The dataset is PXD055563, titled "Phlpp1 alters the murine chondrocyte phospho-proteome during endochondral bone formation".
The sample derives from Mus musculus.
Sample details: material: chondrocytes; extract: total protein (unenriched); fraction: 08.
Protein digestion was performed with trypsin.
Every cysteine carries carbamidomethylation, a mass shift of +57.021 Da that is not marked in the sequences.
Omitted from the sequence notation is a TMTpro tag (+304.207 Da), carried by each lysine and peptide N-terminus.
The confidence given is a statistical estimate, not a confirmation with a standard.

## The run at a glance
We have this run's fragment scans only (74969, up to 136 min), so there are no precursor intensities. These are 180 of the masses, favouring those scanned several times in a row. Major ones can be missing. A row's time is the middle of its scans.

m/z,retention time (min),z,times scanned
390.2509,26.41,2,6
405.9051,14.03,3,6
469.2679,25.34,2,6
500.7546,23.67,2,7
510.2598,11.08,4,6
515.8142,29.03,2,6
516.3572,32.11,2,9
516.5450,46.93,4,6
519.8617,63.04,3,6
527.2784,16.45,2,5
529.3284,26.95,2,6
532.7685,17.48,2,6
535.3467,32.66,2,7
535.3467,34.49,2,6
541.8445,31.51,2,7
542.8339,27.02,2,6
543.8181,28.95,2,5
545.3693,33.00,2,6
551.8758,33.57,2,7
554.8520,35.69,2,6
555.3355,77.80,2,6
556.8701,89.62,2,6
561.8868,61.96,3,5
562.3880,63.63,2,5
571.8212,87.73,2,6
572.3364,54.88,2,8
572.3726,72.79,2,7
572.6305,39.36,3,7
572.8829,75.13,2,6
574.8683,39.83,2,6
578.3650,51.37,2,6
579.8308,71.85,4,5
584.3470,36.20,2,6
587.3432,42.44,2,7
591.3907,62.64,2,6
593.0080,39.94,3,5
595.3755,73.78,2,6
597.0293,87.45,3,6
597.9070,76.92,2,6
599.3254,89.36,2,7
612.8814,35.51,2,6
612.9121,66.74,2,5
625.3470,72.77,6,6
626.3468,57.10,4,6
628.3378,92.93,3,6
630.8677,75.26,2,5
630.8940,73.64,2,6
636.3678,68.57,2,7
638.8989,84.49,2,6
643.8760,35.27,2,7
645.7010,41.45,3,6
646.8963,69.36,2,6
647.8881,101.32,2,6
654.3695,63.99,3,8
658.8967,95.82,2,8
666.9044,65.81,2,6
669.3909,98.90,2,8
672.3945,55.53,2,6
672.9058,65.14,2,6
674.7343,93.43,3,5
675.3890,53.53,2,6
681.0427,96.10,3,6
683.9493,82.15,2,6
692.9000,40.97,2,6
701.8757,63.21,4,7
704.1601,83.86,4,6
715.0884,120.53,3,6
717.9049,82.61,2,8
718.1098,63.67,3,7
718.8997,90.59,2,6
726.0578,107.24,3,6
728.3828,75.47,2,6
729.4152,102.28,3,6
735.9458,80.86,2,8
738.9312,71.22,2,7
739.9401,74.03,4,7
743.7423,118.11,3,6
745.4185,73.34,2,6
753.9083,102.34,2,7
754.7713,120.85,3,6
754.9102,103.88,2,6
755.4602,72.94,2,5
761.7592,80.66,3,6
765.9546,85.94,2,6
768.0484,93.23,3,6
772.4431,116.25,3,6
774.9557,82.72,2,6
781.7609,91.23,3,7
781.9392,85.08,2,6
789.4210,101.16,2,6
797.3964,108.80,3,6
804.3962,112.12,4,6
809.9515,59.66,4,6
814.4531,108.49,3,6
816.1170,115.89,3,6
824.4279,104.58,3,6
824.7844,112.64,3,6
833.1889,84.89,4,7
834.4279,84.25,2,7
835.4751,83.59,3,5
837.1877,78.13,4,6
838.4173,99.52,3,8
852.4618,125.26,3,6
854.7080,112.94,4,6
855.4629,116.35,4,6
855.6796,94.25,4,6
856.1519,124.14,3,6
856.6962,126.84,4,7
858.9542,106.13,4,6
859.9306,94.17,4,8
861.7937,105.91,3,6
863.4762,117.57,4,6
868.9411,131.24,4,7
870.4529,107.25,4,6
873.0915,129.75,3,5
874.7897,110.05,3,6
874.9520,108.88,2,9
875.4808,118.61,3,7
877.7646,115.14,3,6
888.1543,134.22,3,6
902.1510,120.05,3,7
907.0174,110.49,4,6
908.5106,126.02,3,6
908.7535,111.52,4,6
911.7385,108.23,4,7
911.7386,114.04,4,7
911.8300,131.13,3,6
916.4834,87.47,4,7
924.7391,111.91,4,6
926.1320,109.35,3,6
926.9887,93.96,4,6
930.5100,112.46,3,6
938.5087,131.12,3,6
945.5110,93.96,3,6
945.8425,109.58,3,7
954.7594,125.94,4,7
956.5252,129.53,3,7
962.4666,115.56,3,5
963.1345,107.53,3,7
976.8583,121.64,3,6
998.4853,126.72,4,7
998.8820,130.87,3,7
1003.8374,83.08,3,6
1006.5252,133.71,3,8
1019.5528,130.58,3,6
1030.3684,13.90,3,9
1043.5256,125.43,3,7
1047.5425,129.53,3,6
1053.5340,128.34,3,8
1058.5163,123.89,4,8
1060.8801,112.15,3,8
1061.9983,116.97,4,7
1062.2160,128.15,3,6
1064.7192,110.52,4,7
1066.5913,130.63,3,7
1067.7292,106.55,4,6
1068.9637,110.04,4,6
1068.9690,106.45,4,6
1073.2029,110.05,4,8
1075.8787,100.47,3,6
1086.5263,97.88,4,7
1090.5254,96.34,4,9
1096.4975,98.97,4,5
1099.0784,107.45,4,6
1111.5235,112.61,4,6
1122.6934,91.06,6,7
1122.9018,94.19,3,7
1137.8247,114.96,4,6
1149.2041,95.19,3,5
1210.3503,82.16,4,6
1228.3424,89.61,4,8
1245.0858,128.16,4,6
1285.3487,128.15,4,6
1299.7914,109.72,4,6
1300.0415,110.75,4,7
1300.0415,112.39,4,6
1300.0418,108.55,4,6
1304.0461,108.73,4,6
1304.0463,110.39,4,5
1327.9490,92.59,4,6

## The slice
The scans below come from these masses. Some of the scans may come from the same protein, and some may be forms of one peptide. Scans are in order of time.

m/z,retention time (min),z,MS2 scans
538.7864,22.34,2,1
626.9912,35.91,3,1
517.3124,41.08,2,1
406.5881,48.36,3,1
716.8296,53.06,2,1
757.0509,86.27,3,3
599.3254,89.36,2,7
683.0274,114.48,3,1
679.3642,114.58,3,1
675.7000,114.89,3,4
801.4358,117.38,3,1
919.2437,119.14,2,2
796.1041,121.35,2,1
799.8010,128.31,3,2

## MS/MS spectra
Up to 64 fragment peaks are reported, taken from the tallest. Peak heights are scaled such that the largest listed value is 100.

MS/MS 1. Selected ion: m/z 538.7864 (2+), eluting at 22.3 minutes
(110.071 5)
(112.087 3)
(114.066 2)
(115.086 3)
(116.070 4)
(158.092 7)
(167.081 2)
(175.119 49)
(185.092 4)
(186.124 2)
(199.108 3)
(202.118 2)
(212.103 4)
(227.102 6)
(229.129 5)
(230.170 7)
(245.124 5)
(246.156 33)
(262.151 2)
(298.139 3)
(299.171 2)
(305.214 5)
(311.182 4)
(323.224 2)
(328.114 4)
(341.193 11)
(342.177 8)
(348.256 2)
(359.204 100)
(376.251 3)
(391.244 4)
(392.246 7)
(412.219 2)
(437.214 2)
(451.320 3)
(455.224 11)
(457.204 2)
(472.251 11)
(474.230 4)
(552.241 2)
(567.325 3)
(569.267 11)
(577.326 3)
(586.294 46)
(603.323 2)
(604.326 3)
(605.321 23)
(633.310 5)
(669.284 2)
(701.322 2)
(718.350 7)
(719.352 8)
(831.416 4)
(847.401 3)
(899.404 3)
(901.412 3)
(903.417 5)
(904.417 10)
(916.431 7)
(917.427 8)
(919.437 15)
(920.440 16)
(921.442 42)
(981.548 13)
Assignment: ADNPEAR (98%)
Explained peaks:
(110.071 5) <unassigned>
(112.087 3) <immonium R-NH3>
(114.066 2) <unassigned>
(115.086 3) <unassigned>
(116.070 4) <unassigned>
(158.092 7) <y1-NH3>
(167.081 2) <unassigned>
(175.119 49) <y1>
(185.092 4) <unassigned>
(186.124 2) <unassigned>
(199.108 3) <unassigned>
(202.118 2) <unassigned>
(212.103 4) <unassigned>
(227.102 6) <unassigned>
(229.129 5) <y2-NH3>
(230.170 7) <unassigned>
(245.124 5) <unassigned>
(246.156 33) <y2>
(262.151 2) <unassigned>
(298.139 3) <internal PEA>
(299.171 2) <unassigned>
(305.214 5) <intact tag>
(311.182 4) <unassigned>
(323.224 2) <unassigned>
(328.114 4) <unassigned>
(341.193 11) <unassigned>
(342.177 8) <unassigned>
(348.256 2) <a1>
(359.204 100) <unassigned>
(376.251 3) <b1>
(391.244 4) <unassigned>
(392.246 7) <unassigned>
(412.219 2) <unassigned>
(437.214 2) <unassigned>
(451.320 3) <unassigned>
(455.224 11) <y4-NH3>
(457.204 2) <unassigned>
(472.251 11) <y4>
(474.230 4) <unassigned>
(552.241 2) <unassigned>
(567.325 3) <unassigned>
(569.267 11) <y5-NH3>
(577.326 3) <a3>
(586.294 46) <y5>
(603.323 2) <unassigned>
(604.326 3) <unassigned>
(605.321 23) <b3>
(633.310 5) <unassigned>
(669.284 2) <unassigned>
(701.322 2) <y6>
(718.350 7) <unassigned>
(719.352 8) <unassigned>
(831.416 4) <b5>
(847.401 3) <unassigned>
(899.404 3) <unassigned>
(901.412 3) <unassigned>
(903.417 5) <unassigned>
(904.417 10) <unassigned>
(916.431 7) <unassigned>
(917.427 8) <unassigned>
(919.437 15) <unassigned>
(920.440 16) <unassigned>
(921.442 42) <unassigned>
(981.548 13) <unassigned>

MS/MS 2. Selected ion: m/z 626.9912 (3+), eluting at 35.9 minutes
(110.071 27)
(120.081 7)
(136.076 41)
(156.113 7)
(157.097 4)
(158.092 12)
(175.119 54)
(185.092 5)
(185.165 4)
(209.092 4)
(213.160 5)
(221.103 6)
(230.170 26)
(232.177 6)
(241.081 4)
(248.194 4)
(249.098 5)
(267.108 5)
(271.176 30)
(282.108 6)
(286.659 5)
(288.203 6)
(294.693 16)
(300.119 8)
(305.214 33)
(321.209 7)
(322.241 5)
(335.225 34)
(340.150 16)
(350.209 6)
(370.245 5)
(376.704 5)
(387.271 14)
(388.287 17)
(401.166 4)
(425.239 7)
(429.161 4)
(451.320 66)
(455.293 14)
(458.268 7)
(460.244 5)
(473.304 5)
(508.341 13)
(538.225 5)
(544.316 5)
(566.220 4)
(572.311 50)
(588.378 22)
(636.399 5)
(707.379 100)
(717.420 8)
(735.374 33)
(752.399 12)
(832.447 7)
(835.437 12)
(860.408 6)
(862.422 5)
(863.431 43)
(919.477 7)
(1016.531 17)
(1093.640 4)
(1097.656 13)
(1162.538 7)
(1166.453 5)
Assignment: H(ox)GGYQPSDEHK (90%)
Explained peaks:
(110.071 27) <immonium H>
(120.081 7) <unassigned>
(136.076 41) <immonium Y>
(156.113 7) <unassigned>
(157.097 4) <unassigned>
(158.092 12) <unassigned>
(175.119 54) <unassigned>
(185.092 5) <unassigned>
(185.165 4) <unassigned>
(209.092 4) <unassigned>
(213.160 5) <unassigned>
(221.103 6) <unassigned>
(230.170 26) <unassigned>
(232.177 6) <unassigned>
(241.081 4) <unassigned>
(248.194 4) <unassigned>
(249.098 5) <unassigned>
(267.108 5) <unassigned>
(271.176 30) <unassigned>
(282.108 6) <internal PSD-H2O>
(286.659 5) <b3^2>
(288.203 6) <unassigned>
(294.693 16) <y2^2>
(300.119 8) <internal PSD>
(305.214 33) <intact tag>
(321.209 7) <unassigned>
(322.241 5) <unassigned>
(335.225 34) <unassigned>
(340.150 16) <unassigned>
(350.209 6) <y3-H2O^2>
(370.245 5) <unassigned>
(376.704 5) <unassigned>
(387.271 14) <unassigned>
(388.287 17) <unassigned>
(401.166 4) <unassigned>
(425.239 7) <unassigned>
(429.161 4) <internal PSDE>
(451.320 66) <y1>
(455.293 14) <unassigned>
(458.268 7) <b1>
(460.244 5) <y5^2>
(473.304 5) <unassigned>
(508.341 13) <unassigned>
(538.225 5) <unassigned>
(544.316 5) <a3>
(566.220 4) <internal PSDEH>
(572.311 50) <b3>
(588.378 22) <y2>
(636.399 5) <unassigned>
(707.379 100) <a4>
(717.420 8) <y3>
(735.374 33) <b4>
(752.399 12) <unassigned>
(832.447 7) <y4>
(835.437 12) <a5>
(860.408 6) <unassigned>
(862.422 5) <unassigned>
(863.431 43) <b5>
(919.477 7) <y5>
(1016.531 17) <y6>
(1093.640 4) <unassigned>
(1097.656 13) <unassigned>
(1162.538 7) <b8>
(1166.453 5) <unassigned>

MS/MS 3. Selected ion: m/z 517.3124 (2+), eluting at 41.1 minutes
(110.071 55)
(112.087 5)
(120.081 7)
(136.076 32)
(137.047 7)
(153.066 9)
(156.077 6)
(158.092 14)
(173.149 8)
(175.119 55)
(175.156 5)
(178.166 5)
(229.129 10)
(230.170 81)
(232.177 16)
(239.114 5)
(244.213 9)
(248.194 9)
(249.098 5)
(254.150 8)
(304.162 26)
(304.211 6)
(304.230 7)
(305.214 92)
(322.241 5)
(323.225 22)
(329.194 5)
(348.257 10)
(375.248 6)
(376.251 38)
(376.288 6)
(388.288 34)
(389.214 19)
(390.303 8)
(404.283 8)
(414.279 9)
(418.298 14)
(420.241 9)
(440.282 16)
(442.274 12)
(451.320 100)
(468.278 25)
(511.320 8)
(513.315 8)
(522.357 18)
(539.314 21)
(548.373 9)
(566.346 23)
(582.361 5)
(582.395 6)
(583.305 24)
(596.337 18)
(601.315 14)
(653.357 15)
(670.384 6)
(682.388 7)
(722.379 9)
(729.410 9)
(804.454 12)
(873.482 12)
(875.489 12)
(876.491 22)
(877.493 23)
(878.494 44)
Assignment: no peptide assigned

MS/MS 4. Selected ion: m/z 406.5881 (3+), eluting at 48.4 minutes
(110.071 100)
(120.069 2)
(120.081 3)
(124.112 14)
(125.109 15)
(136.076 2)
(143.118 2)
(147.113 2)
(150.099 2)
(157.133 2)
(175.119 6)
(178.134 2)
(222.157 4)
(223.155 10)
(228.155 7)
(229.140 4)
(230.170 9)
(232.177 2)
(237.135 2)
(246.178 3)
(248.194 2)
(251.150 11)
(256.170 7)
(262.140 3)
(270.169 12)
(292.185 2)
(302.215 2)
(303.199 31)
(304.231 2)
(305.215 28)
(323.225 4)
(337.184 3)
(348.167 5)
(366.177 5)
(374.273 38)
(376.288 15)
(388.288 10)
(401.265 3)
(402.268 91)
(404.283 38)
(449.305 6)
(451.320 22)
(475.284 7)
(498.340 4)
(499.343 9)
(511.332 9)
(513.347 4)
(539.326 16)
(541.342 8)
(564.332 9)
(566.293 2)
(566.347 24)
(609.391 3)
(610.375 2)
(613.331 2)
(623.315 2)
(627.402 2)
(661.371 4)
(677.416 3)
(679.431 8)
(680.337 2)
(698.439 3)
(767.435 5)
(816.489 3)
Assignment: no reliable match

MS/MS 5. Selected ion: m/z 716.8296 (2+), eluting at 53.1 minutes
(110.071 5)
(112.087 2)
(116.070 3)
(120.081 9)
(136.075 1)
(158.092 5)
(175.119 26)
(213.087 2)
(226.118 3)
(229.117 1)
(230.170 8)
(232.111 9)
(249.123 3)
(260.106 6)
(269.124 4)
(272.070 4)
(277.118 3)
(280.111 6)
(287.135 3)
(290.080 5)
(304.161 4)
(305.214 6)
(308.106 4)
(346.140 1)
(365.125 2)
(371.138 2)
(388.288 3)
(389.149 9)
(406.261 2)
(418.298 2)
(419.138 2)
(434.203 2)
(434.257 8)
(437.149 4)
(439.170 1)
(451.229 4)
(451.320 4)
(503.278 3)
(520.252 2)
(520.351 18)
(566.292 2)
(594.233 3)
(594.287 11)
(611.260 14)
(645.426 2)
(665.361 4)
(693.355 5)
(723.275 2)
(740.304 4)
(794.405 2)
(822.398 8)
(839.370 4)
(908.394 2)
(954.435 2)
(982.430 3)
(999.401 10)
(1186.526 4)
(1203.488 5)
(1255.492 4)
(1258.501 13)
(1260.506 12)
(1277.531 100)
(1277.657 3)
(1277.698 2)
Assignment: ECVECFER (99%)
Explained peaks:
(110.071 5) <unassigned>
(112.087 2) <immonium R-NH3>
(116.070 3) <unassigned>
(120.081 9) <immonium F>
(136.075 1) <unassigned>
(158.092 5) <y1-NH3>
(175.119 26) <y1>
(213.087 2) <unassigned>
(226.118 3) <unassigned>
(229.117 1) <unassigned>
(230.170 8) <unassigned>
(232.111 9) <unassigned>
(249.123 3) <unassigned>
(260.106 6) <unassigned>
(269.124 4) <unassigned>
(272.070 4) <unassigned>
(277.118 3) <unassigned>
(280.111 6) <unassigned>
(287.135 3) <y2-NH3>
(290.080 5) <unassigned>
(304.161 4) <y2>
(305.214 6) <intact tag>
(308.106 4) <unassigned>
(346.140 1) <unassigned>
(365.125 2) <unassigned>
(371.138 2) <internal CVE-H2O>
(388.288 3) <unassigned>
(389.149 9) <internal CVE>
(406.261 2) <a1>
(418.298 2) <unassigned>
(419.138 2) <internal ECF-H2O>
(434.203 2) <y3-NH3>
(434.257 8) <b1>
(437.149 4) <internal ECF>
(439.170 1) <unassigned>
(451.229 4) <y3>
(451.320 4) <unassigned>
(503.278 3) <unassigned>
(520.252 2) <unassigned>
(520.351 18) <unassigned>
(566.292 2) <a2>
(594.233 3) <y4-NH3>
(594.287 11) <b2>
(611.260 14) <y4>
(645.426 2) <unassigned>
(665.361 4) <a3>
(693.355 5) <b3>
(723.275 2) <y5-NH3>
(740.304 4) <y5>
(794.405 2) <a4>
(822.398 8) <b4>
(839.370 4) <y6>
(908.394 2) <unassigned>
(954.435 2) <a5>
(982.430 3) <b5>
(999.401 10) <y7>
(1186.526 4) <unassigned>
(1203.488 5) <unassigned>
(1255.492 4) <unassigned>
(1258.501 13) <unassigned>
(1260.506 12) <unassigned>
(1277.531 100) <unassigned>
(1277.657 3) <unassigned>
(1277.698 2) <unassigned>

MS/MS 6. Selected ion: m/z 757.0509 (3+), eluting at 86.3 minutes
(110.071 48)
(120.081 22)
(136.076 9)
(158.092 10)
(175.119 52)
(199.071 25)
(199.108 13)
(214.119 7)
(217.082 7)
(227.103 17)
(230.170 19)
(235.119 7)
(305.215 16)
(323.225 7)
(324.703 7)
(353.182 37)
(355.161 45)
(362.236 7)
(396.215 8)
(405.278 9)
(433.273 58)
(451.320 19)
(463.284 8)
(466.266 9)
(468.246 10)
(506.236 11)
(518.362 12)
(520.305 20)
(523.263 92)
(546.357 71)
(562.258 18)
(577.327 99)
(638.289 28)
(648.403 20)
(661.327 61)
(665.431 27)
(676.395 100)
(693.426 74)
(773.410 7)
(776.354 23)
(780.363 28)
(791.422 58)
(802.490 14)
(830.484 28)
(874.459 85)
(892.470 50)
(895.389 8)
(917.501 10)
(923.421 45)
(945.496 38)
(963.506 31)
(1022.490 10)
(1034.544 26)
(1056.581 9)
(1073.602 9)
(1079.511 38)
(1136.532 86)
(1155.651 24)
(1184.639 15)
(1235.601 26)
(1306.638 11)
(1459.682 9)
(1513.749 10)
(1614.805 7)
Assignment: GTGGVDTAAVGGVFDVSNADR (99%)
Explained peaks:
(110.071 48) <unassigned>
(120.081 22) <immonium F>
(136.076 9) <unassigned>
(158.092 10) <y1-NH3>
(175.119 52) <y1>
(199.071 25) <internal DT-H2O>
(199.108 13) <unassigned>
(214.119 7) <internal GGV>
(217.082 7) <internal DT>
(227.103 17) <unassigned>
(230.170 19) <unassigned>
(235.119 7) <unassigned>
(305.215 16) <intact tag>
(323.225 7) <unassigned>
(324.703 7) <unassigned>
(353.182 37) <unassigned>
(355.161 45) <unassigned>
(362.236 7) <b1>
(396.215 8) <unassigned>
(405.278 9) <unassigned>
(433.273 58) <unassigned>
(451.320 19) <unassigned>
(463.284 8) <b2>
(466.266 9) <unassigned>
(468.246 10) <unassigned>
(506.236 11) <unassigned>
(518.362 12) <unassigned>
(520.305 20) <b3>
(523.263 92) <unassigned>
(546.357 71) <unassigned>
(562.258 18) <y5>
(577.327 99) <b4>
(638.289 28) <unassigned>
(648.403 20) <a5>
(661.327 61) <y6>
(665.431 27) <unassigned>
(676.395 100) <b5>
(693.426 74) <unassigned>
(773.410 7) <b6-H2O>
(776.354 23) <y7>
(780.363 28) <unassigned>
(791.422 58) <b6>
(802.490 14) <unassigned>
(830.484 28) <unassigned>
(874.459 85) <b7-H2O>
(892.470 50) <b7>
(895.389 8) <unassigned>
(917.501 10) <unassigned>
(923.421 45) <y8>
(945.496 38) <b8-H2O>
(963.506 31) <b8>
(1022.490 10) <y9>
(1034.544 26) <b9>
(1056.581 9) <unassigned>
(1073.602 9) <unassigned>
(1079.511 38) <y10>
(1136.532 86) <y11>
(1155.651 24) <unassigned>
(1184.639 15) <unassigned>
(1235.601 26) <y12>
(1306.638 11) <y13>
(1459.682 9) <unassigned>
(1513.749 10) <unassigned>
(1614.805 7) <unassigned>

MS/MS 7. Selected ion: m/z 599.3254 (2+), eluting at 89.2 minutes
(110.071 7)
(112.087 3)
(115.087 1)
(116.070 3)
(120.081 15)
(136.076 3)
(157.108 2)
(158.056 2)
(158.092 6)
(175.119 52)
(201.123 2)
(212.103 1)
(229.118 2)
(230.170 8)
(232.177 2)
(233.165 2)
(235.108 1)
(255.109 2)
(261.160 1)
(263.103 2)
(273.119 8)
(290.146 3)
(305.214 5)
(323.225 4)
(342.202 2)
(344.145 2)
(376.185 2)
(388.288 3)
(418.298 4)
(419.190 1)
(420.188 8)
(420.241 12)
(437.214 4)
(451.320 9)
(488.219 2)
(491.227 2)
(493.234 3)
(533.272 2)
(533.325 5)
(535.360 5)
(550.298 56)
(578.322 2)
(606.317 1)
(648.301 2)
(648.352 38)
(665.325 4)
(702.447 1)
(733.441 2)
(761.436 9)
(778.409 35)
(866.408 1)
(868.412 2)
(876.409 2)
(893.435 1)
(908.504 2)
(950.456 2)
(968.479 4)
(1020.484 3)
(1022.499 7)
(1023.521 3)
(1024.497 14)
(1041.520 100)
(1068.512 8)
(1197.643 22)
Assignment: DLDIFDR (99%)
Explained peaks:
(110.071 7) <unassigned>
(112.087 3) <immonium R-NH3>
(115.087 1) <unassigned>
(116.070 3) <unassigned>
(120.081 15) <immonium F>
(136.076 3) <unassigned>
(157.108 2) <y1-H2O>
(158.056 2) <unassigned>
(158.092 6) <y1-NH3>
(175.119 52) <y1>
(201.123 2) <internal LD-CO>
(212.103 1) <unassigned>
(229.118 2) <internal LD>
(230.170 8) <unassigned>
(232.177 2) <unassigned>
(233.165 2) <internal IF-CO>
(235.108 1) <internal FD-CO>
(255.109 2) <unassigned>
(261.160 1) <internal IF>
(263.103 2) <internal FD>
(273.119 8) <y2-NH3>
(290.146 3) <y2>
(305.214 5) <intact tag>
(323.225 4) <unassigned>
(342.202 2) <internal LDI>
(344.145 2) <unassigned>
(376.185 2) <internal DIF>
(388.288 3) <unassigned>
(418.298 4) <unassigned>
(419.190 1) <unassigned>
(420.188 8) <y3-NH3>
(420.241 12) <b1>
(437.214 4) <y3>
(451.320 9) <unassigned>
(488.219 2) <unassigned>
(491.227 2) <unassigned>
(493.234 3) <unassigned>
(533.272 2) <y4-NH3>
(533.325 5) <b2>
(535.360 5) <unassigned>
(550.298 56) <y4>
(578.322 2) <unassigned>
(606.317 1) <unassigned>
(648.301 2) <y5-NH3>
(648.352 38) <b3>
(665.325 4) <y5>
(702.447 1) <unassigned>
(733.441 2) <a4>
(761.436 9) <b4>
(778.409 35) <y6>
(866.408 1) <unassigned>
(868.412 2) <unassigned>
(876.409 2) <unassigned>
(893.435 1) <unassigned>
(908.504 2) <b5>
(950.456 2) <unassigned>
(968.479 4) <unassigned>
(1020.484 3) <unassigned>
(1022.499 7) <unassigned>
(1023.521 3) <unassigned>
(1024.497 14) <unassigned>
(1041.520 100) <unassigned>
(1068.512 8) <unassigned>
(1197.643 22) <parent>

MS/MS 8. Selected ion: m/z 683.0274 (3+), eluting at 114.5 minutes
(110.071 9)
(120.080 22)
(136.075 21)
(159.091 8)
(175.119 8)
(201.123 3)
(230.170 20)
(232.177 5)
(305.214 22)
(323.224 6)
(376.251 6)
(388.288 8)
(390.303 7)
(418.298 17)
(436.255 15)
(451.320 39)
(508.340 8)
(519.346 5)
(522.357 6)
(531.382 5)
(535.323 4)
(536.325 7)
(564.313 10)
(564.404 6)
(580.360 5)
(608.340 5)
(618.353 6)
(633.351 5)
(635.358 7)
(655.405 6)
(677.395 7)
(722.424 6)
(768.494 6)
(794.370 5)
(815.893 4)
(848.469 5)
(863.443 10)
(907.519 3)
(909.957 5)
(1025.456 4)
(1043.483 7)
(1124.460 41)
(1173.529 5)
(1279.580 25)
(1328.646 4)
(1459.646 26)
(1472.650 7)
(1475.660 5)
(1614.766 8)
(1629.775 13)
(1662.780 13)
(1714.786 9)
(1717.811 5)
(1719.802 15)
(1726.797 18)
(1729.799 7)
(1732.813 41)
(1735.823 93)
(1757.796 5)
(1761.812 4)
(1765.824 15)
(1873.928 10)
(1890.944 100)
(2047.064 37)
Assignment: ITAEEMYDIFGK plus a sodium ion in place of a proton (+21.982 Da), site not determined (90%)
Explained peaks:
(110.071 9) <unassigned>
(120.080 22) <immonium F>
(136.075 21) <immonium Y>
(159.091 8) <unassigned>
(175.119 8) <unassigned>
(201.123 3) <unassigned>
(230.170 20) <unassigned>
(232.177 5) <unassigned>
(305.214 22) <intact tag>
(323.224 6) <unassigned>
(376.251 6) <unassigned>
(388.288 8) <unassigned>
(390.303 7) <a1>
(418.298 17) <b1>
(436.255 15) <unassigned>
(451.320 39) <y1>
(508.340 8) <y2>
(519.346 5) <b2>
(522.357 6) <unassigned>
(531.382 5) <unassigned>
(535.323 4) <unassigned>
(536.325 7) <unassigned>
(564.313 10) <unassigned>
(564.404 6) <unassigned>
(580.360 5) <unassigned>
(608.340 5) <unassigned>
(618.353 6) <unassigned>
(633.351 5) <unassigned>
(635.358 7) <unassigned>
(655.405 6) <y3>
(677.395 7) <unassigned>
(722.424 6) <unassigned>
(768.494 6) <y4>
(794.370 5) <unassigned>
(815.893 4) <unassigned>
(848.469 5) <b5>
(863.443 10) <unassigned>
(907.519 3) <unassigned>
(909.957 5) <unassigned>
(1025.456 4) <unassigned>
(1043.483 7) <unassigned>
(1124.460 41) <unassigned>
(1173.529 5) <unassigned>
(1279.580 25) <b8>
(1328.646 4) <y8>
(1459.646 26) <unassigned>
(1472.650 7) <unassigned>
(1475.660 5) <unassigned>
(1614.766 8) <unassigned>
(1629.775 13) <y11>
(1662.780 13) <unassigned>
(1714.786 9) <unassigned>
(1717.811 5) <unassigned>
(1719.802 15) <unassigned>
(1726.797 18) <unassigned>
(1729.799 7) <unassigned>
(1732.813 41) <unassigned>
(1735.823 93) <unassigned>
(1757.796 5) <unassigned>
(1761.812 4) <unassigned>
(1765.824 15) <unassigned>
(1873.928 10) <unassigned>
(1890.944 100) <unassigned>
(2047.064 37) <parent>

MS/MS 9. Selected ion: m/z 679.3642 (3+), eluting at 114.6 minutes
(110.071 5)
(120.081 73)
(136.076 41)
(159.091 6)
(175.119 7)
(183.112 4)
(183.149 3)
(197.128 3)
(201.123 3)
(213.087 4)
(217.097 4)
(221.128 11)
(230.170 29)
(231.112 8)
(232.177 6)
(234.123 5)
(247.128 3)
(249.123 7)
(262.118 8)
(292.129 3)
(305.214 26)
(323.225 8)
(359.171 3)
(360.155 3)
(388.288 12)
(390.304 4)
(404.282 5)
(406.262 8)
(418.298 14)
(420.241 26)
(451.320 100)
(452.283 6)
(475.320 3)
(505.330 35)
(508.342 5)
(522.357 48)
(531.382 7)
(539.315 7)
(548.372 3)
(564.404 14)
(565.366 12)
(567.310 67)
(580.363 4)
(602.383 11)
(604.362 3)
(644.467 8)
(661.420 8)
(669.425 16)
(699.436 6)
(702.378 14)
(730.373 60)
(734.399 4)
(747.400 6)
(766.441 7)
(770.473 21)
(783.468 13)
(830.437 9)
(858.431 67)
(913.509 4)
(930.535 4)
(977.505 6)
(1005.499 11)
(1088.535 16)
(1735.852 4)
Assignment: DFYQFTFNFAK (99%)
Explained peaks:
(110.071 5) <unassigned>
(120.081 73) <immonium F>
(136.076 41) <immonium Y>
(159.091 6) <unassigned>
(175.119 7) <unassigned>
(183.112 4) <unassigned>
(183.149 3) <unassigned>
(197.128 3) <unassigned>
(201.123 3) <unassigned>
(213.087 4) <unassigned>
(217.097 4) <unassigned>
(221.128 11) <internal FT-CO>
(230.170 29) <unassigned>
(231.112 8) <internal FT-H2O>
(232.177 6) <unassigned>
(234.123 5) <internal FN-CO>
(247.128 3) <unassigned>
(249.123 7) <internal FT>
(262.118 8) <internal FN>
(292.129 3) <internal YQ>
(305.214 26) <intact tag>
(323.225 8) <unassigned>
(359.171 3) <unassigned>
(360.155 3) <unassigned>
(388.288 12) <unassigned>
(390.304 4) <unassigned>
(404.282 5) <unassigned>
(406.262 8) <unassigned>
(418.298 14) <unassigned>
(420.241 26) <b1>
(451.320 100) <y1>
(452.283 6) <unassigned>
(475.320 3) <unassigned>
(505.330 35) <y2-NH3>
(508.342 5) <unassigned>
(522.357 48) <y2>
(531.382 7) <unassigned>
(539.315 7) <a2>
(548.372 3) <unassigned>
(564.404 14) <unassigned>
(565.366 12) <unassigned>
(567.310 67) <b2>
(580.363 4) <unassigned>
(602.383 11) <unassigned>
(604.362 3) <unassigned>
(644.467 8) <unassigned>
(661.420 8) <unassigned>
(669.425 16) <y3>
(699.436 6) <unassigned>
(702.378 14) <a3>
(730.373 60) <b3>
(734.399 4) <unassigned>
(747.400 6) <unassigned>
(766.441 7) <y4-NH3>
(770.473 21) <unassigned>
(783.468 13) <y4>
(830.437 9) <a4>
(858.431 67) <b4>
(913.509 4) <y5-NH3>
(930.535 4) <y5>
(977.505 6) <a5>
(1005.499 11) <b5>
(1088.535 16) <b6-H2O>
(1735.852 4) <unassigned>

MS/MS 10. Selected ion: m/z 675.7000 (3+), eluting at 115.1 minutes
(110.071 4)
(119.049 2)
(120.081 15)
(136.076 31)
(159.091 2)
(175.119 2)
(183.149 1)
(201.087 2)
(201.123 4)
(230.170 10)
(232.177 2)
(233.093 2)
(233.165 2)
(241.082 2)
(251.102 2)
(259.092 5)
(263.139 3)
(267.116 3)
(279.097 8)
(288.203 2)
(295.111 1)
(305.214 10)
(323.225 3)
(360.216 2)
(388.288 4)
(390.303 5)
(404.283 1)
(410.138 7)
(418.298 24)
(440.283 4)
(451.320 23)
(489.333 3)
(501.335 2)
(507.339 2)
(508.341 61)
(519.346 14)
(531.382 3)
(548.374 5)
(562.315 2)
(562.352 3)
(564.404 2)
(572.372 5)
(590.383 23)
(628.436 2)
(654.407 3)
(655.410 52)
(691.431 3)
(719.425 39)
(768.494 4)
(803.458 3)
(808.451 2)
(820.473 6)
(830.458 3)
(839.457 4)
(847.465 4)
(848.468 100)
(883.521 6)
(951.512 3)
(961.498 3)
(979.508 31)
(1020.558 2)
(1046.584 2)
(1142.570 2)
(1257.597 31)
Relative to scan 8, this peptide measures about 21.98 Da lighter. Recurring here: that scan's b1, b2, b5, y1, y2, y3 and y4. Moved by the same mass: that scan's b8 to 1257.597.
Assignment: ITAEEMYDIFGK (99%)
Explained peaks:
(110.071 4) <unassigned>
(119.049 2) <unassigned>
(120.081 15) <immonium F>
(136.076 31) <immonium Y>
(159.091 2) <unassigned>
(175.119 2) <unassigned>
(183.149 1) <unassigned>
(201.087 2) <internal AE>
(201.123 4) <unassigned>
(230.170 10) <unassigned>
(232.177 2) <unassigned>
(233.093 2) <unassigned>
(233.165 2) <unassigned>
(241.082 2) <internal EE-H2O>
(251.102 2) <internal YD-CO>
(259.092 5) <internal EE>
(263.139 3) <unassigned>
(267.116 3) <internal MY-CO>
(279.097 8) <internal YD>
(288.203 2) <unassigned>
(295.111 1) <internal MY>
(305.214 10) <intact tag>
(323.225 3) <unassigned>
(360.216 2) <unassigned>
(388.288 4) <unassigned>
(390.303 5) <a1>
(404.283 1) <unassigned>
(410.138 7) <internal MYD>
(418.298 24) <b1>
(440.283 4) <unassigned>
(451.320 23) <y1>
(489.333 3) <unassigned>
(501.335 2) <b2-H2O>
(507.339 2) <unassigned>
(508.341 61) <y2>
(519.346 14) <b2>
(531.382 3) <unassigned>
(548.374 5) <unassigned>
(562.315 2) <unassigned>
(562.352 3) <unassigned>
(564.404 2) <unassigned>
(572.372 5) <b3-H2O>
(590.383 23) <b3>
(628.436 2) <unassigned>
(654.407 3) <unassigned>
(655.410 52) <y3>
(691.431 3) <a4>
(719.425 39) <b4>
(768.494 4) <y4>
(803.458 3) <unassigned>
(808.451 2) <unassigned>
(820.473 6) <a5>
(830.458 3) <b5-H2O>
(839.457 4) <unassigned>
(847.465 4) <unassigned>
(848.468 100) <b5>
(883.521 6) <y5>
(951.512 3) <a6>
(961.498 3) <b6-H2O>
(979.508 31) <b6>
(1020.558 2) <unassigned>
(1046.584 2) <y6>
(1142.570 2) <b7>
(1257.597 31) <b8>

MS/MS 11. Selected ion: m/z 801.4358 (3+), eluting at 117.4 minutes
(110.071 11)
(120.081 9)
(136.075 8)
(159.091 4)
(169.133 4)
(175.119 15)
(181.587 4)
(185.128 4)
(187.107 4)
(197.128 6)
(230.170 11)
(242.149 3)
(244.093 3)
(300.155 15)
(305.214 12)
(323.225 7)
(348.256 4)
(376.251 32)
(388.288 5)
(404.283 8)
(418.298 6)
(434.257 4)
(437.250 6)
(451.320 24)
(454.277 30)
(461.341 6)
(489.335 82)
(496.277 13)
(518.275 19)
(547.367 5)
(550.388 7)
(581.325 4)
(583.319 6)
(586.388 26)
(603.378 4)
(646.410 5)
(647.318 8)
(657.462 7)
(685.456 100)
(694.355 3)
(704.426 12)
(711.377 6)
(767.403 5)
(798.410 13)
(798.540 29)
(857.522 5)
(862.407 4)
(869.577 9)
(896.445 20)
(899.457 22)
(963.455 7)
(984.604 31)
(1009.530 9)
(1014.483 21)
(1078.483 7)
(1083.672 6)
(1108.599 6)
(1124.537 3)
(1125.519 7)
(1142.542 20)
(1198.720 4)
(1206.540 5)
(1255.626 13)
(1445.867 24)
Assignment: AIPVLADVLQDTSQEPM(ox)VR (99%)
Explained peaks:
(110.071 11) <unassigned>
(120.081 9) <unassigned>
(136.075 8) <unassigned>
(159.091 4) <unassigned>
(169.133 4) <internal PV-CO>
(175.119 15) <y1>
(181.587 4) <unassigned>
(185.128 4) <internal LA>
(187.107 4) <unassigned>
(197.128 6) <internal PV>
(230.170 11) <unassigned>
(242.149 3) <internal LQ>
(244.093 3) <internal QD>
(300.155 15) <internal LAD>
(305.214 12) <intact tag>
(323.225 7) <unassigned>
(348.256 4) <a1>
(376.251 32) <b1>
(388.288 5) <unassigned>
(404.283 8) <unassigned>
(418.298 6) <unassigned>
(434.257 4) <unassigned>
(437.250 6) <unassigned>
(451.320 24) <unassigned>
(454.277 30) <y4-CH4SO>
(461.341 6) <a2>
(489.335 82) <b2>
(496.277 13) <internal PVLAD>
(518.275 19) <y4>
(547.367 5) <unassigned>
(550.388 7) <unassigned>
(581.325 4) <unassigned>
(583.319 6) <y5-CH4SO>
(586.388 26) <b3>
(603.378 4) <unassigned>
(646.410 5) <unassigned>
(647.318 8) <y5>
(657.462 7) <a4>
(685.456 100) <b4>
(694.355 3) <unassigned>
(704.426 12) <unassigned>
(711.377 6) <y6-CH4SO>
(767.403 5) <unassigned>
(798.410 13) <y7-CH4SO>
(798.540 29) <b5>
(857.522 5) <unassigned>
(862.407 4) <y7>
(869.577 9) <b6>
(896.445 20) <unassigned>
(899.457 22) <y8-CH4SO>
(963.455 7) <y8>
(984.604 31) <b7>
(1009.530 9) <unassigned>
(1014.483 21) <y9-CH4SO>
(1078.483 7) <y9>
(1083.672 6) <b8>
(1108.599 6) <unassigned>
(1124.537 3) <unassigned>
(1125.519 7) <unassigned>
(1142.542 20) <y10-CH4SO>
(1198.720 4) <unassigned>
(1206.540 5) <y10>
(1255.626 13) <y11-CH4SO>
(1445.867 24) <unassigned>

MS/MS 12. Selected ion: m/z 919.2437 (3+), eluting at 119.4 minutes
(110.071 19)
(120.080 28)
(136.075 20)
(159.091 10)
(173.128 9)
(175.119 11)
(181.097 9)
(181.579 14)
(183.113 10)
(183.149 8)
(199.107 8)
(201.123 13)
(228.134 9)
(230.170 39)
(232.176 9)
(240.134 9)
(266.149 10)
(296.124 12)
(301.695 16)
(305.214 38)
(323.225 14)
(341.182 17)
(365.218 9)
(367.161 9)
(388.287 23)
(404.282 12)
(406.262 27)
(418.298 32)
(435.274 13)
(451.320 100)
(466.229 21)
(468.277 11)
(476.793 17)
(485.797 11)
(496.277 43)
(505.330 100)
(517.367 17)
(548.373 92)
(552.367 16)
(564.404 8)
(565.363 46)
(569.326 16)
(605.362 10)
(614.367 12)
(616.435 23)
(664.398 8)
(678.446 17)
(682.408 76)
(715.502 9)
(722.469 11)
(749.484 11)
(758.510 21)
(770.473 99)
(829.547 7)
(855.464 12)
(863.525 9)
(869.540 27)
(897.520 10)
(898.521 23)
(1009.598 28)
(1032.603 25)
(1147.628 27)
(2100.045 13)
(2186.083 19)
Assignment: no reliable match

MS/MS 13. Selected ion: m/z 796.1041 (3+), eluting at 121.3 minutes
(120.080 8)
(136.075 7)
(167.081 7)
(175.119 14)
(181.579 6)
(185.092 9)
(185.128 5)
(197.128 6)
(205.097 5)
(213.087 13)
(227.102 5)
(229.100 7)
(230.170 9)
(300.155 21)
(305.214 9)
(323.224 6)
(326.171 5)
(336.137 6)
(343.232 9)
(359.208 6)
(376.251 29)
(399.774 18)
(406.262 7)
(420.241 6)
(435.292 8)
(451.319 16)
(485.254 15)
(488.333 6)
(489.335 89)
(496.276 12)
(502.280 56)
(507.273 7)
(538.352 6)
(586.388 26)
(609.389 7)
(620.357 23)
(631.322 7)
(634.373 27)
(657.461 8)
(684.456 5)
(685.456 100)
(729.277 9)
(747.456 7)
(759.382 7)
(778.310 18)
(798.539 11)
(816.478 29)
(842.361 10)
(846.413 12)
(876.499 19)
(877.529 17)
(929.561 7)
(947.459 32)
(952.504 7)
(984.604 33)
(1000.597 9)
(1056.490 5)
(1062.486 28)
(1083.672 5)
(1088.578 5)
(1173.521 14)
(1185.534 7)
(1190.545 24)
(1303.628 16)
Against scan 11, the neutral mass is about 16.00 Da lighter. Shared peaks include scan 11's b1, b2, b3, b4, b5, b7, b8 and y1. Moved by the same mass: that scan's y4 to 502.280, y5 to 631.322, y7 to 846.413, y8 to 947.459, y9 to 1062.486.
Assignment: AIPVLADVLQDTSQEPMVR (99%)
Explained peaks:
(120.080 8) <unassigned>
(136.075 7) <unassigned>
(167.081 7) <unassigned>
(175.119 14) <y1>
(181.579 6) <unassigned>
(185.092 9) <unassigned>
(185.128 5) <internal LA>
(197.128 6) <internal PV>
(205.097 5) <unassigned>
(213.087 13) <unassigned>
(227.102 5) <internal EP>
(229.100 7) <internal PM>
(230.170 9) <unassigned>
(300.155 21) <internal LAD>
(305.214 9) <intact tag>
(323.224 6) <unassigned>
(326.171 5) <unassigned>
(336.137 6) <unassigned>
(343.232 9) <unassigned>
(359.208 6) <unassigned>
(376.251 29) <b1>
(399.774 18) <unassigned>
(406.262 7) <unassigned>
(420.241 6) <unassigned>
(435.292 8) <unassigned>
(451.319 16) <unassigned>
(485.254 15) <y4-NH3>
(488.333 6) <unassigned>
(489.335 89) <b2>
(496.276 12) <internal PVLAD>
(502.280 56) <y4>
(507.273 7) <unassigned>
(538.352 6) <unassigned>
(586.388 26) <b3>
(609.389 7) <unassigned>
(620.357 23) <unassigned>
(631.322 7) <y5>
(634.373 27) <unassigned>
(657.461 8) <a4>
(684.456 5) <unassigned>
(685.456 100) <b4>
(729.277 9) <unassigned>
(747.456 7) <unassigned>
(759.382 7) <y6>
(778.310 18) <unassigned>
(798.539 11) <b5>
(816.478 29) <unassigned>
(842.361 10) <unassigned>
(846.413 12) <y7>
(876.499 19) <unassigned>
(877.529 17) <unassigned>
(929.561 7) <unassigned>
(947.459 32) <y8>
(952.504 7) <unassigned>
(984.604 33) <b7>
(1000.597 9) <unassigned>
(1056.490 5) <unassigned>
(1062.486 28) <y9>
(1083.672 5) <b8>
(1088.578 5) <unassigned>
(1173.521 14) <y10-NH3>
(1185.534 7) <unassigned>
(1190.545 24) <y10>
(1303.628 16) <y11>

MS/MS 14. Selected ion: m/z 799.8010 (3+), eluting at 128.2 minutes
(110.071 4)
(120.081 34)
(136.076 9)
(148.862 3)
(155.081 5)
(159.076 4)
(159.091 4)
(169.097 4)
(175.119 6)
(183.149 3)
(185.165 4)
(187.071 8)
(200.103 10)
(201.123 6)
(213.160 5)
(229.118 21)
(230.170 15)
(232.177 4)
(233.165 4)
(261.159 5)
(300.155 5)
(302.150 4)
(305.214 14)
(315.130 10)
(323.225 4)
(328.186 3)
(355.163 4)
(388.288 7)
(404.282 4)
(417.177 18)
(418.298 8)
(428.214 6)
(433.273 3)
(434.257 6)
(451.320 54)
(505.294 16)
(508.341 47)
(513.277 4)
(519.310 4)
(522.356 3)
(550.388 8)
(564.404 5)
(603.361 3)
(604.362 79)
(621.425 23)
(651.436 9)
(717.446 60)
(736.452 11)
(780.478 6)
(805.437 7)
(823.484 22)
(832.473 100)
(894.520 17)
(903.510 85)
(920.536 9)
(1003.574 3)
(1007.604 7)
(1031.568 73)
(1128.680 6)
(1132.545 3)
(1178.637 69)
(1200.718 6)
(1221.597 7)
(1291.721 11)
Assignment: EAVLDAQFLVLASDLGK (99%)
Explained peaks:
(110.071 4) <unassigned>
(120.081 34) <immonium F>
(136.076 9) <unassigned>
(148.862 3) <unassigned>
(155.081 5) <unassigned>
(159.076 4) <internal AS>
(159.091 4) <unassigned>
(169.097 4) <unassigned>
(175.119 6) <unassigned>
(183.149 3) <unassigned>
(185.165 4) <internal VL-CO>
(187.071 8) <internal DA>
(200.103 10) <internal AQ>
(201.123 6) <internal LD-CO>
(213.160 5) <internal VL>
(229.118 21) <internal LD>
(230.170 15) <unassigned>
(232.177 4) <unassigned>
(233.165 4) <internal FL-CO>
(261.159 5) <internal FL>
(300.155 5) <internal LDA>
(302.150 4) <unassigned>
(305.214 14) <intact tag>
(315.130 10) <internal DAQ>
(323.225 4) <unassigned>
(328.186 3) <internal VLD>
(355.163 4) <unassigned>
(388.288 7) <unassigned>
(404.282 4) <unassigned>
(417.177 18) <unassigned>
(418.298 8) <unassigned>
(428.214 6) <internal LDAQ>
(433.273 3) <unassigned>
(434.257 6) <b1>
(451.320 54) <y1>
(505.294 16) <b2>
(508.341 47) <y2>
(513.277 4) <unassigned>
(519.310 4) <unassigned>
(522.356 3) <unassigned>
(550.388 8) <unassigned>
(564.404 5) <unassigned>
(603.361 3) <unassigned>
(604.362 79) <b3>
(621.425 23) <y3>
(651.436 9) <unassigned>
(717.446 60) <b4>
(736.452 11) <y4>
(780.478 6) <unassigned>
(805.437 7) <unassigned>
(823.484 22) <y5>
(832.473 100) <b5>
(894.520 17) <y6>
(903.510 85) <b6>
(920.536 9) <unassigned>
(1003.574 3) <a7>
(1007.604 7) <y7>
(1031.568 73) <b7>
(1128.680 6) <unassigned>
(1132.545 3) <unassigned>
(1178.637 69) <b8>
(1200.718 6) <unassigned>
(1221.597 7) <unassigned>
(1291.721 11) <b9>

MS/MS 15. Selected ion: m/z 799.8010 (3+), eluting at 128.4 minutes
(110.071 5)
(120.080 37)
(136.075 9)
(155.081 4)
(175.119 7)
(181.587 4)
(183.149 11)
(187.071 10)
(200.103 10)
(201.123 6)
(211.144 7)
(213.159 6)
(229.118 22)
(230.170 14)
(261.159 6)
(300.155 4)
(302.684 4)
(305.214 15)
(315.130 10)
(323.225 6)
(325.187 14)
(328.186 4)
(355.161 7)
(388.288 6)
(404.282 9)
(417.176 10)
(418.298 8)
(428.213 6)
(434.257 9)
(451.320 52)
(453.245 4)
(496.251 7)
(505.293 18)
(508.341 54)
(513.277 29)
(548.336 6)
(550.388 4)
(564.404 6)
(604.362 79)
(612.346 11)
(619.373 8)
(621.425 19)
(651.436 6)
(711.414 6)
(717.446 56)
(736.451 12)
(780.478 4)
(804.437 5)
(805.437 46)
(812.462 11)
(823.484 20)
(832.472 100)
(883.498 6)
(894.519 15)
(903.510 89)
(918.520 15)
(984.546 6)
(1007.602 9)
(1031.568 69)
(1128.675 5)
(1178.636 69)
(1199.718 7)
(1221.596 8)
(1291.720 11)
Same precursor as scan 14 and at about the same time. Recurring here: scan 14's b9, y1, y2, y3, y4, y5, y6 and y7.
Assignment: EAVLDAQFLVLASDLGK (99%)
Explained peaks:
(110.071 5) <unassigned>
(120.080 37) <immonium F>
(136.075 9) <unassigned>
(155.081 4) <unassigned>
(175.119 7) <unassigned>
(181.587 4) <unassigned>
(183.149 11) <unassigned>
(187.071 10) <internal DA>
(200.103 10) <internal AQ>
(201.123 6) <internal LD-CO>
(211.144 7) <unassigned>
(213.159 6) <internal VL>
(229.118 22) <internal LD>
(230.170 14) <unassigned>
(261.159 6) <internal FL>
(300.155 4) <internal LDA>
(302.684 4) <unassigned>
(305.214 15) <intact tag>
(315.130 10) <internal DAQ>
(323.225 6) <unassigned>
(325.187 14) <unassigned>
(328.186 4) <internal VLD>
(355.161 7) <unassigned>
(388.288 6) <unassigned>
(404.282 9) <unassigned>
(417.176 10) <unassigned>
(418.298 8) <unassigned>
(428.213 6) <internal LDAQ>
(434.257 9) <b1>
(451.320 52) <y1>
(453.245 4) <unassigned>
(496.251 7) <unassigned>
(505.293 18) <b2>
(508.341 54) <y2>
(513.277 29) <unassigned>
(548.336 6) <unassigned>
(550.388 4) <unassigned>
(564.404 6) <unassigned>
(604.362 79) <b3>
(612.346 11) <unassigned>
(619.373 8) <unassigned>
(621.425 19) <y3>
(651.436 6) <unassigned>
(711.414 6) <unassigned>
(717.446 56) <b4>
(736.451 12) <y4>
(780.478 4) <unassigned>
(804.437 5) <unassigned>
(805.437 46) <unassigned>
(812.462 11) <unassigned>
(823.484 20) <y5>
(832.472 100) <b5>
(883.498 6) <unassigned>
(894.519 15) <y6>
(903.510 89) <b6>
(918.520 15) <unassigned>
(984.546 6) <unassigned>
(1007.602 9) <y7>
(1031.568 69) <b7>
(1128.675 5) <unassigned>
(1178.636 69) <b8>
(1199.718 7) <unassigned>
(1221.596 8) <unassigned>
(1291.720 11) <b9>

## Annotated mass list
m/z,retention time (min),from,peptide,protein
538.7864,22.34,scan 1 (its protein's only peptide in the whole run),ADNPEAR,Ercc6l (rests on one peptide)
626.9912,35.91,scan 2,H(ox)GGYQPSDEHK,Ckb
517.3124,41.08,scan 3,unknown,-
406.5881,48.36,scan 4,unknown,-
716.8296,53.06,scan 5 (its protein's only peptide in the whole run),ECVECFER,Ttc27 (rests on one peptide)
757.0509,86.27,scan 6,GTGGVDTAAVGGVFDVSNADR,Ckb
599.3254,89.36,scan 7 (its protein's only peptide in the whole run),DLDIFDR,Mlec (rests on one peptide)
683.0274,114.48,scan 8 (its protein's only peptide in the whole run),ITAEEMYDIFGK with a sodium ion in place of a proton (+21.982 Da); the site is not settled,Sf3b6 (rests on one peptide)
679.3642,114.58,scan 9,DFYQFTFNFAK,Dcun1d1
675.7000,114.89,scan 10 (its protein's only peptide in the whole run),ITAEEMYDIFGK,Sf3b6 (rests on one peptide)
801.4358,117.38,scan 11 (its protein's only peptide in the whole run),AIPVLADVLQDTSQEPM(ox)VR,Dohh (rests on one peptide)
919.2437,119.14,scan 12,unknown,-
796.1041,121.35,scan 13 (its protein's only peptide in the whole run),AIPVLADVLQDTSQEPMVR,Dohh (rests on one peptide)
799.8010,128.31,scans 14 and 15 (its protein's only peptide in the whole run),EAVLDAQFLVLASDLGK,Nsmce4a (rests on one peptide)

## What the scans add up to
- Scans 2 and 6: 2 peptides of Creatine kinase B-type (Ckb, Q04447). These scans cover residues 97-107 and 321-341 of its 381 residues.